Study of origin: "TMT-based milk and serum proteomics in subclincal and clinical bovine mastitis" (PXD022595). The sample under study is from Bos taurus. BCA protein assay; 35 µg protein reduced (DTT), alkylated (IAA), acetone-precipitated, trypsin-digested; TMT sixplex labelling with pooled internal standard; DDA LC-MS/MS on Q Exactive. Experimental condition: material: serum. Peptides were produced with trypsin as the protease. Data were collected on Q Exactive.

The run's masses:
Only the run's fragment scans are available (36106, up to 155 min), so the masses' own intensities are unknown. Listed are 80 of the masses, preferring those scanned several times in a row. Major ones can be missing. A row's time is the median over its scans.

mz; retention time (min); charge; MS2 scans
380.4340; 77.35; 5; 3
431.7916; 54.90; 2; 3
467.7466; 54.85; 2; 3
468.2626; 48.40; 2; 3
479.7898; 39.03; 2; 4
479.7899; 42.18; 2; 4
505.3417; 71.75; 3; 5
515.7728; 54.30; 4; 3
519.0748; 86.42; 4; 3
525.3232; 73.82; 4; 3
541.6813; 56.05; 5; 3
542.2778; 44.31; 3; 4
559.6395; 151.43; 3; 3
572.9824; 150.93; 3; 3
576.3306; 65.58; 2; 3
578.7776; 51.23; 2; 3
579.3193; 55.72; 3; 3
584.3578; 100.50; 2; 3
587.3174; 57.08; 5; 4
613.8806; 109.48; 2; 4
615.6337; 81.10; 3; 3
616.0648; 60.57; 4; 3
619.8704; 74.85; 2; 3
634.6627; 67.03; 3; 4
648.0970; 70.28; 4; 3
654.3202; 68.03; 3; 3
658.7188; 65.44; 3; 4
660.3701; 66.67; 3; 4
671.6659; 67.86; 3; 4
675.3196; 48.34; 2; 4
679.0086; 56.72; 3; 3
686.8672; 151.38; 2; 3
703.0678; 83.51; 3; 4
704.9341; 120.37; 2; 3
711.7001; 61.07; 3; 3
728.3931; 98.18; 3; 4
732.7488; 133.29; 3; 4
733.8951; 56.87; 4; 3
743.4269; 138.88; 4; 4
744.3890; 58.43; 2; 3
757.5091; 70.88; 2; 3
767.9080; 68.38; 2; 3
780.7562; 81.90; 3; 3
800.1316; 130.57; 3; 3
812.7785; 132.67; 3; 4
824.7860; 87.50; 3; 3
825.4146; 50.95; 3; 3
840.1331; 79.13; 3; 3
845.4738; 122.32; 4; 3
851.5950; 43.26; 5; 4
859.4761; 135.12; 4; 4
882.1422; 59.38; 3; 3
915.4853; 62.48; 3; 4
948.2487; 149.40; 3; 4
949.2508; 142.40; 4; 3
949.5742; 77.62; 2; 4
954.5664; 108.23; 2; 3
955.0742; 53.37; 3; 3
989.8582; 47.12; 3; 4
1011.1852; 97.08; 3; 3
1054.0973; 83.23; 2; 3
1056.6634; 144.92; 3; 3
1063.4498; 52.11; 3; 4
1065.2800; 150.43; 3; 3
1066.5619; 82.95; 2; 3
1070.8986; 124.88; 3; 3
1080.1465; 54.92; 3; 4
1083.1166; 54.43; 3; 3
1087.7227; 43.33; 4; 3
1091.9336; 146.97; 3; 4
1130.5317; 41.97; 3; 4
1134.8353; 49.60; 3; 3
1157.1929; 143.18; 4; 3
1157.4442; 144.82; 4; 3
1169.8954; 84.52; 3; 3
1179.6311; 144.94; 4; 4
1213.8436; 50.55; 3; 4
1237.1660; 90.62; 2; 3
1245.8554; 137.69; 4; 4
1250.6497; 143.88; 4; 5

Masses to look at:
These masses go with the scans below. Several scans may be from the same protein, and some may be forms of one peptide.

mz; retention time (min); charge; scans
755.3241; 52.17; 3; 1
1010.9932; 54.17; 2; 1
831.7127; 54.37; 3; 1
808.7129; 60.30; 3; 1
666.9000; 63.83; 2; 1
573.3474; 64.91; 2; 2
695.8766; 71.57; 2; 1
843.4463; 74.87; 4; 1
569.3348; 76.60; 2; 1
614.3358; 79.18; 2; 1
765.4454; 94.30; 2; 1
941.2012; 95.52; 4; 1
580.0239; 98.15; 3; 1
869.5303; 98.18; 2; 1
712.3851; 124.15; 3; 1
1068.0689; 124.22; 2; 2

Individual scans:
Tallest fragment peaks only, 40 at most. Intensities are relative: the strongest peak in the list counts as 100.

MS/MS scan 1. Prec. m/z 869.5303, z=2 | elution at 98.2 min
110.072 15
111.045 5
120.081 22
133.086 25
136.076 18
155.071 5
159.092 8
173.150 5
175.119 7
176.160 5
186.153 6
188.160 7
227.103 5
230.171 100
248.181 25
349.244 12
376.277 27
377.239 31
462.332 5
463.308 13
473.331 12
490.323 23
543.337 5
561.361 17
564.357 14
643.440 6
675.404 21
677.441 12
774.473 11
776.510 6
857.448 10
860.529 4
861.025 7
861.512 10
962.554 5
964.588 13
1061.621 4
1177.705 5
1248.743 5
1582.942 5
Peptide: [+229.1629]-FLANVSTVLTSK[+229.1629]
Posterior probability: 0.99
Protein: Hemoglobin subunit alpha (HBA, P01966) (or a close relative)
Annotation: 376.277 y_1, 463.308 y_2, 564.357 y_3, 677.441 y_4, 776.510 y_5, 964.588 y_7, 1177.705 y_9, 1248.743 y_10, 377.239 b_1, 490.323 b_2, 561.361 b_3, 675.404 b_4, 774.473 b_5, 861.512 b_6, 962.554 b_7, 1061.621 b_8, 349.244 a_1, 462.332 a_2, 860.529 parent-H2O^2, 861.025 parent-NH3^2, 120.081 immonium F, 230.171 cleaved tag

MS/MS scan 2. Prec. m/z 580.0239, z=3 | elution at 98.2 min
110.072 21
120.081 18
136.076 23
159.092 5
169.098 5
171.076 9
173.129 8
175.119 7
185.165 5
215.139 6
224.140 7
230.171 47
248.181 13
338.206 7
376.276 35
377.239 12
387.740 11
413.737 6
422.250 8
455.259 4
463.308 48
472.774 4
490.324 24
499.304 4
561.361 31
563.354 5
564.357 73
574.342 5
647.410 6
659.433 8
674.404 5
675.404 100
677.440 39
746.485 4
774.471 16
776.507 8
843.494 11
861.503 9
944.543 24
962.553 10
Same neutral mass as scan 1, in a different charge state and at about the same time. Recurring here: that scan's b_5, b_6, b_7, y_1, y_2, y_3, y_4 and y_5.
Peptide: [+229.1629]-FLANVSTVLTSK[+229.1629]
Posterior probability: 0.99
Protein: Hemoglobin subunit alpha (HBA, P01966) (or a close relative)
Annotation: 376.276 y_1, 463.308 y_2, 564.357 y_3, 677.440 y_4, 776.507 y_5, 377.239 b_1, 490.324 b_2, 561.361 b_3, 675.404 b_4, 774.471 b_5, 861.503 b_6, 962.553 b_7, 659.433 y_4-H2O, 843.494 b_6-H2O, 944.543 b_7-H2O, 647.410 a_4, 574.342 parent-NH3^3, 215.139 internal LT, 120.081 immonium F, 230.171 cleaved tag

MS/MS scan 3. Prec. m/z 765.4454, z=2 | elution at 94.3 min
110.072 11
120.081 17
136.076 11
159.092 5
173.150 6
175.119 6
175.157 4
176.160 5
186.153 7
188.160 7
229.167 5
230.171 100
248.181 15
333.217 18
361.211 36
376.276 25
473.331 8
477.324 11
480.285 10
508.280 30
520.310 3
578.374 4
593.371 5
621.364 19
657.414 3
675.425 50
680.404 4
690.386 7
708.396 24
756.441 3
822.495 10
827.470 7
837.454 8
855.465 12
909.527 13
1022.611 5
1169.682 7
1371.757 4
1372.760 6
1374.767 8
Peptide: [+229.1629]-MFLSFPTTK[+229.1629]
Posterior probability: 0.99
Protein: Hemoglobin subunit alpha (HBA, P01966) (or a close relative)
Annotation: 376.276 y_1, 477.324 y_2, 578.374 y_3, 675.425 y_4, 822.495 y_5, 909.527 y_6, 1022.611 y_7, 1169.682 y_8, 361.211 b_1, 508.280 b_2, 621.364 b_3, 708.396 b_4, 855.465 b_5, 657.414 y_4-H2O, 690.386 b_4-H2O, 837.454 b_5-H2O, 333.217 a_1, 480.285 a_2, 593.371 a_3, 680.404 a_4, 827.470 a_5, 756.441 parent-H2O^2, 120.081 immonium F, 230.171 cleaved tag

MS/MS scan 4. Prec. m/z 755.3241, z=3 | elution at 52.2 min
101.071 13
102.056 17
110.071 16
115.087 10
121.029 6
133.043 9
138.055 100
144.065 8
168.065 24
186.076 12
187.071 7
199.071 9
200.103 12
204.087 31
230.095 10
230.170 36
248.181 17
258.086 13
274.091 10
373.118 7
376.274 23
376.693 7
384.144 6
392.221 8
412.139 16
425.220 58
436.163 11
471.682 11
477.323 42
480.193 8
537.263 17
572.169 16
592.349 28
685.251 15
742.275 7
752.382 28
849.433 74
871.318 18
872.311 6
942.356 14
Peptide: C[+57.0215]GGHC[+57.0215]IGEAQESEPC[+57.0215]DTK[+229.1629]
Posterior probability: 0.99
Protein: Complement factor properdin (CFP, Q17QC8)
Annotation: 376.274 y_1, 477.323 y_2, 592.349 y_3, 752.382 y_4, 376.693 y_4^2, 849.433 y_5, 425.220 y_5^2, 412.139 b_4, 572.169 b_5, 685.251 b_6, 742.275 b_7, 871.318 b_8, 436.163 b_8^2, 942.356 b_9, 471.682 b_9^2, 133.043 a_1, 384.144 a_4, 187.071 internal GE, 200.103 internal AQ, 373.118 internal PC[+57.0215]D, 101.071 immonium Q, 102.056 immonium E, 110.071 immonium H, 230.170 cleaved tag

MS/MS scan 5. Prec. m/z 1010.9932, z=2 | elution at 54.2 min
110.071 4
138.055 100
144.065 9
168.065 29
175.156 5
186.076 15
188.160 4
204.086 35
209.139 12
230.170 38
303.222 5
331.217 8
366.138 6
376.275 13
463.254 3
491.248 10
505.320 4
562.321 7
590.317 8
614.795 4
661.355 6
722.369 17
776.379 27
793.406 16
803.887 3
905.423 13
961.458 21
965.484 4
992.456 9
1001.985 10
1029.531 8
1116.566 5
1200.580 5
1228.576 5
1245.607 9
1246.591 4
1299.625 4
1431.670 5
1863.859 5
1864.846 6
Peptide: [+229.1629]-TC[+57.0215]VADEWHAGC[+57.0215]EK[+229.1629]
Posterior probability: 0.75
Annotation: 376.275 y_1, 505.320 y_2, 722.369 y_4, 793.406 y_5, 1116.566 y_7, 1245.607 y_8, 1431.670 y_10, 331.217 b_1, 491.248 b_2, 590.317 b_3, 661.355 b_4, 776.379 b_5, 905.423 b_6, 1228.576 b_8, 614.795 b_8^2, 303.222 a_1, 463.254 a_2, 562.321 a_3, 1001.985 parent-H2O^2, 110.071 immonium H, 230.170 cleaved tag

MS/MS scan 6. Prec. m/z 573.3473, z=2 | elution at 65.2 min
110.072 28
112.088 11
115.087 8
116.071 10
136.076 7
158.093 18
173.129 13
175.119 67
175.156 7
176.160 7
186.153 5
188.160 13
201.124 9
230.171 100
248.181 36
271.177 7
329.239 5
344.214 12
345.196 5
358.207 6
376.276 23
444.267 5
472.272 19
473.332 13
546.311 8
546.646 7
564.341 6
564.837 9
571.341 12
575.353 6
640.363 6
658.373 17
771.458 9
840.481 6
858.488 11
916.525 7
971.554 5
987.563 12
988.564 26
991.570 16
Peptide: [+229.1629]-NVQSLSLR
Posterior probability: 0.90
Protein: Sorting nexin 25 (SNX25, A0A3Q1MQ55)
Annotation: 175.119 y_1, 575.353 y_5, 344.214 b_1, 571.341 b_3, 658.373 b_4, 771.458 b_5, 858.488 b_6, 158.093 y_1-NH3, 271.177 y_2-NH3, 358.207 y_3-NH3, 640.363 b_4-H2O, 840.481 b_6-H2O, 564.341 parent-H2O^2, 564.837 parent-NH3^2, 112.088 immonium R-NH3, 230.171 cleaved tag

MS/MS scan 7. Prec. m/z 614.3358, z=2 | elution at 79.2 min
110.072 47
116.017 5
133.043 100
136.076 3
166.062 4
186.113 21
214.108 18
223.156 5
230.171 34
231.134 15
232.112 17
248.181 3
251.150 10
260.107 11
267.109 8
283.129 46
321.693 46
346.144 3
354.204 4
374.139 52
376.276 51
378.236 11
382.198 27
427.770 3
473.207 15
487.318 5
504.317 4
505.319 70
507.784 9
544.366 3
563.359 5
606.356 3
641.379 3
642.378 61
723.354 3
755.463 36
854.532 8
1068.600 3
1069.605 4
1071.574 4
Peptide: not identified

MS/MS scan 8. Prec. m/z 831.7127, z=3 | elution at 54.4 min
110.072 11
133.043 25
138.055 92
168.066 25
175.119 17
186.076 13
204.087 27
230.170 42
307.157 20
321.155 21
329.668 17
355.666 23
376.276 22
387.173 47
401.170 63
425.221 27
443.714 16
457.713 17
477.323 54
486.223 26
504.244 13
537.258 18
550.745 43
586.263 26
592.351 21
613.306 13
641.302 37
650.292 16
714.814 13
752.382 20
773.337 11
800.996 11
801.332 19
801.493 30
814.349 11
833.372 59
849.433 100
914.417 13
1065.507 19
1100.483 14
Against scan 4, this peptide measures about 229.17 Da heavier. The peaks in common include that scan's y_1, y_2, y_3, y_4, y_5 and y_5^2. Shifted by that mass, divided by the ion's charge: scan 4's b_4 to 641.302, b_5 to 801.332, b_6 to 914.417, b_8 to 1100.483, b_8^2 to 550.745.
Peptide: [+229.1629]-C[+57.0215]GGHC[+57.0215]IGEAQESEPC[+57.0215]DTK[+229.1629]
Posterior probability: 0.99
Protein: Complement factor properdin (CFP, Q17QC8)
Annotation: 376.276 y_1, 477.323 y_2, 592.351 y_3, 752.382 y_4, 849.433 y_5, 425.221 y_5^2, 1065.507 y_7, 504.244 b_3, 641.302 b_4, 321.155 b_4^2, 801.332 b_5, 401.170 b_5^2, 914.417 b_6, 457.713 b_6^2, 486.223 b_7^2, 1100.483 b_8, 550.745 b_8^2, 586.263 b_9^2, 650.292 b_10^2, 714.814 b_11^2, 613.306 a_4, 773.337 a_5, 110.072 immonium H, 133.043 immonium C(cam), 230.170 cleaved tag

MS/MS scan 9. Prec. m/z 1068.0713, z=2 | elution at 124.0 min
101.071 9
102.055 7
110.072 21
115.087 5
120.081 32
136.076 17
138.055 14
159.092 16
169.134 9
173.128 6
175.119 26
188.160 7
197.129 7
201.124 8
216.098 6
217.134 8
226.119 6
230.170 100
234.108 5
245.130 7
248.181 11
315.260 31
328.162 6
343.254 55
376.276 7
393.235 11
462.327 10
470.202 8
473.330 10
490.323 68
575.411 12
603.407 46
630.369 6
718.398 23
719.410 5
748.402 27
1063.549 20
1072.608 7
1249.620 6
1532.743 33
Peptide: [+229.1629]-IFLPWADLSDLMVTER
Posterior probability: 0.90
Protein: SERPINA10 protein (SERPINA10, A5PJ69)
Annotation: 175.119 y_1, 748.402 y_6, 1063.549 y_9, 1249.620 y_11, 1532.743 y_13, 343.254 b_1, 490.323 b_2, 603.407 b_3, 1072.608 b_7, 315.260 a_1, 462.327 a_2, 575.411 a_3, 173.128 internal LS-CO, 201.124 internal LS, 245.130 internal LM, 470.202 internal PWAD, 102.055 immonium E, 120.081 immonium F, 159.092 immonium W, 230.170 cleaved tag

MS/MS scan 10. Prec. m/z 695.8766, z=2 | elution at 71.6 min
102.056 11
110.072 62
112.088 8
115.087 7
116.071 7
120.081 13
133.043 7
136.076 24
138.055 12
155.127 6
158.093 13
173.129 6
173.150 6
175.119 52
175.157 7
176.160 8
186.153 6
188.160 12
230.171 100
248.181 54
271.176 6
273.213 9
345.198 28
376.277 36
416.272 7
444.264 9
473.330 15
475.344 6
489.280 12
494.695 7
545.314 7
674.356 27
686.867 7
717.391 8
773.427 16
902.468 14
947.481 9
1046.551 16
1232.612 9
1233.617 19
Peptide: [+229.1629]-DVTEVENSLR
Posterior probability: 0.99
Protein: Complement C2 (C2, Q3SYW2)
Annotation: 175.119 y_1, 489.280 y_4, 717.391 y_6, 947.481 y_8, 1046.551 y_9, 345.198 b_1, 444.264 b_2, 545.314 b_3, 674.356 b_4, 773.427 b_5, 902.468 b_6, 158.093 y_1-NH3, 271.176 y_2-NH3, 416.272 a_2, 686.867 parent-H2O^2, 102.056 immonium E, 112.088 immonium R-NH3, 230.171 cleaved tag

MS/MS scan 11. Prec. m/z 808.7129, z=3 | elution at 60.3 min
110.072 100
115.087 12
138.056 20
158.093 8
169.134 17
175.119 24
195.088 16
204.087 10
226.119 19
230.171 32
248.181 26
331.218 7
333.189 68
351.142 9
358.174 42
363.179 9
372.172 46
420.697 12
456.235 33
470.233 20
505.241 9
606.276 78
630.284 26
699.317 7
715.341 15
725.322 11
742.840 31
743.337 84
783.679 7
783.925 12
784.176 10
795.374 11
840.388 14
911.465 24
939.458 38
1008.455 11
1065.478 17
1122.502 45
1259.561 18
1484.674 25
Peptide: [+229.1629]-TC[+57.0215]DHPVPQHGGPFC[+57.0215]VGDGTR with an M+1 precursor
Posterior probability: 0.99
Protein: Complement factor properdin (CFP, Q17QC8)
Annotation: 175.119 y_1, 333.189 y_3, 505.241 y_5, 1008.455 y_9, 1065.478 y_10, 1122.502 y_11, 1259.561 y_12, 630.284 y_12^2, 1484.674 y_14, 742.840 y_14^2, 331.218 b_1, 606.276 b_3, 743.337 b_4, 372.172 b_4^2, 840.388 b_5, 420.697 b_5^2, 939.458 b_6, 470.233 b_6^2, 158.093 y_1-NH3, 725.322 b_4-H2O, 715.341 a_4, 911.465 a_6, 195.088 internal HG, 226.119 internal PQ, 363.179 internal PQH, 110.072 immonium H, 230.171 cleaved tag

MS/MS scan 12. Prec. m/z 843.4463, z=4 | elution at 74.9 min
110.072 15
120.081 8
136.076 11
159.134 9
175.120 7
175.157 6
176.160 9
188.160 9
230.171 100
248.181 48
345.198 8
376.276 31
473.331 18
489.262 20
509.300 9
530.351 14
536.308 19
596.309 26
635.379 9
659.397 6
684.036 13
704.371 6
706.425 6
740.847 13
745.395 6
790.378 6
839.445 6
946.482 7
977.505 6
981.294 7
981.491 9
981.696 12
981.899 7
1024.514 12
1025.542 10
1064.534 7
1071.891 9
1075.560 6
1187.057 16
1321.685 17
Peptide: [+229.1629]-DC[+57.0215]K[+229.1629]DVDEC[+57.0215]VLK[+229.1629]PSIC[+57.0215]GTAVC[+57.0215]K[+229.1629]
Posterior probability: 0.99
Protein: Vitamin K-dependent protein S (PROS1, P07224)
Annotation: 376.276 y_1, 536.308 y_2, 635.379 y_3, 1024.514 y_7, 1321.685 y_10, 345.198 b_1, 977.505 b_4, 489.262 b_4^2, 596.309 b_6^2, 740.847 b_8^2, 790.378 b_9^2, 1025.542 b_11^2, 684.036 b_11^3, 745.395 b_13^3, 230.171 cleaved tag

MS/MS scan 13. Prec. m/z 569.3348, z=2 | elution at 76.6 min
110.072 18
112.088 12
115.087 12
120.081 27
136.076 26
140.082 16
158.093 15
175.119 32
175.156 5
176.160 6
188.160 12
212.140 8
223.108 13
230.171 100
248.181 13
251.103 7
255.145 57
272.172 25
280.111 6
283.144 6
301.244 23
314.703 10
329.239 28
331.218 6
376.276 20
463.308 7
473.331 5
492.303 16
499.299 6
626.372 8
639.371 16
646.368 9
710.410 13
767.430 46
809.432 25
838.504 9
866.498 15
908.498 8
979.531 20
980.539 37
Peptide: [+229.1629]-VYFAGVPR
Posterior probability: 0.99
Protein: Vitamin K-dependent protein S (PROS1, P07224)
Annotation: 175.119 y_1, 272.172 y_2, 499.299 y_5, 646.368 y_6, 809.432 y_7, 329.239 b_1, 492.303 b_2, 639.371 b_3, 710.410 b_4, 767.430 b_5, 866.498 b_6, 158.093 y_1-NH3, 255.145 y_2-NH3, 301.244 a_1, 838.504 a_6, 112.088 immonium R-NH3, 120.081 immonium F, 136.076 immonium Y, 230.171 cleaved tag

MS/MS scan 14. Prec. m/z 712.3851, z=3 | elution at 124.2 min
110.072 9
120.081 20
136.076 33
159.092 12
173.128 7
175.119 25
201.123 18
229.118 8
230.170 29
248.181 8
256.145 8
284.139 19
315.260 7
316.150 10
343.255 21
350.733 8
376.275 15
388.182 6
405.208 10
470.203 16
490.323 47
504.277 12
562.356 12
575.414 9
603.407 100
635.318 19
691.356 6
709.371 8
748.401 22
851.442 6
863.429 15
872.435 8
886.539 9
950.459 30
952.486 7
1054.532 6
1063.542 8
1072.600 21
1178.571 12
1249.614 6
Same neutral mass as scan 9, at another charge and at about the same time. Recurring here: scan 9's b_1, b_2, b_3, b_7, y_1, y_6, y_9 and y_11.
Peptide: [+229.1629]-IFLPWADLSDLMVTER
Posterior probability: 0.99
Protein: SERPINA10 protein (SERPINA10, A5PJ69)
Annotation: 175.119 y_1, 405.208 y_3, 504.277 y_4, 635.318 y_5, 748.401 y_6, 863.429 y_7, 950.459 y_8, 1063.542 y_9, 1178.571 y_10, 1249.614 y_11, 343.255 b_1, 490.323 b_2, 603.407 b_3, 886.539 b_5, 1072.600 b_7, 388.182 y_3-NH3, 315.260 a_1, 575.414 a_3, 173.128 internal LS-CO, 201.123 internal LS, 229.118 internal DL, 256.145 internal PW-CO, 284.139 internal PW, 316.150 internal DLS, 470.203 internal PWAD, 120.081 immonium F, 159.092 immonium W, 230.170 cleaved tag

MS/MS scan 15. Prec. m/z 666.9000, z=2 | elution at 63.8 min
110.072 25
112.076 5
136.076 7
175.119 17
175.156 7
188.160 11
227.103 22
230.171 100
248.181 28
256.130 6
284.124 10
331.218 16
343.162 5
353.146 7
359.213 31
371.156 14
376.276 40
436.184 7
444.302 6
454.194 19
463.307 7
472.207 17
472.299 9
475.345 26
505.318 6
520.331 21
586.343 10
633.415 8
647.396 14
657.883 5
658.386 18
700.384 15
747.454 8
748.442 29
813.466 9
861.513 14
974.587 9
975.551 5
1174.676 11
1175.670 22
Peptide: [+229.1629]-ELNNLGSK[+229.1629]
Posterior probability: 0.99
Protein: Complement C2 (C2, Q3SYW2)
Annotation: 376.276 y_1, 463.307 y_2, 520.331 y_3, 633.415 y_4, 747.454 y_5, 861.513 y_6, 974.587 y_7, 359.213 b_1, 472.299 b_2, 586.343 b_3, 700.384 b_4, 813.466 b_5, 331.218 a_1, 444.302 a_2, 658.386 parent-NH3^2, 230.171 cleaved tag

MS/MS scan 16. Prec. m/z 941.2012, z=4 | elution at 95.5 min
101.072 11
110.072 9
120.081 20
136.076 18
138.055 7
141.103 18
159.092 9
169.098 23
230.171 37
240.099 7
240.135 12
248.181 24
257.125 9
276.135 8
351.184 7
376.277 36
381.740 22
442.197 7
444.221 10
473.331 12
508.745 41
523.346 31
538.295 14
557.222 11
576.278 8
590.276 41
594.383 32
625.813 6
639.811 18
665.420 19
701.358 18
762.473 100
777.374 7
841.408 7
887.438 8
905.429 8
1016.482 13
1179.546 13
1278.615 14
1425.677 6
Peptide: no reliable match

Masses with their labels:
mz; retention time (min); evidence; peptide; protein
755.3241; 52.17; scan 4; C[+57.0215]GGHC[+57.0215]IGEAQESEPC[+57.0215]DTK[+229.1629]; CFP
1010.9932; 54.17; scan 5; [+229.1629]-TC[+57.0215]VADEWHAGC[+57.0215]EK[+229.1629] (uncertain); -
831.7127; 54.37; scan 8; [+229.1629]-C[+57.0215]GGHC[+57.0215]IGEAQESEPC[+57.0215]DTK[+229.1629]; CFP
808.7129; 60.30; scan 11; [+229.1629]-TC[+57.0215]DHPVPQHGGPFC[+57.0215]VGDGTR with an M+1 precursor; CFP
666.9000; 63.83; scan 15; [+229.1629]-ELNNLGSK[+229.1629]; C2
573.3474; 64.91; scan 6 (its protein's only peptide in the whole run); [+229.1629]-NVQSLSLR; SNX25 (rests on one peptide)
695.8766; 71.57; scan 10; [+229.1629]-DVTEVENSLR; C2
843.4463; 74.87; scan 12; [+229.1629]-DC[+57.0215]K[+229.1629]DVDEC[+57.0215]VLK[+229.1629]PSIC[+57.0215]GTAVC[+57.0215]K[+229.1629]; PROS1
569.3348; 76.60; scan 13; [+229.1629]-VYFAGVPR; PROS1
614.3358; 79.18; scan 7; unknown; -
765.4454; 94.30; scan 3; [+229.1629]-MFLSFPTTK[+229.1629]; HBA (or a close relative)
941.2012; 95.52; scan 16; unknown; -
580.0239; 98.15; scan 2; [+229.1629]-FLANVSTVLTSK[+229.1629]; HBA (or a close relative)
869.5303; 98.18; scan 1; [+229.1629]-FLANVSTVLTSK[+229.1629]; HBA (or a close relative)
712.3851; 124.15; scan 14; [+229.1629]-IFLPWADLSDLMVTER; SERPINA10
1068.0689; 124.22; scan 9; [+229.1629]-IFLPWADLSDLMVTER; SERPINA10

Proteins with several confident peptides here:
- Scans 1, 2 and 3: 2 peptides of Hemoglobin subunit alpha (HBA, P01966). These scans cover residues 33-41 and 129-140 of its 142 residues.
- Scans 4, 8 and 11: 2 peptides of Complement factor properdin (CFP, Q17QC8). These scans cover residues 170-187 and 283-302 of its 464 residues.
- Scans 10 and 15: 2 peptides of Complement C2 (C2, Q3SYW2). These scans cover residues 316-325 and 423-430 of its 750 residues.
- Scans 12 and 13: 2 peptides of Vitamin K-dependent protein S (PROS1, P07224). These scans cover residues 198-218 and 425-432 of its 675 residues.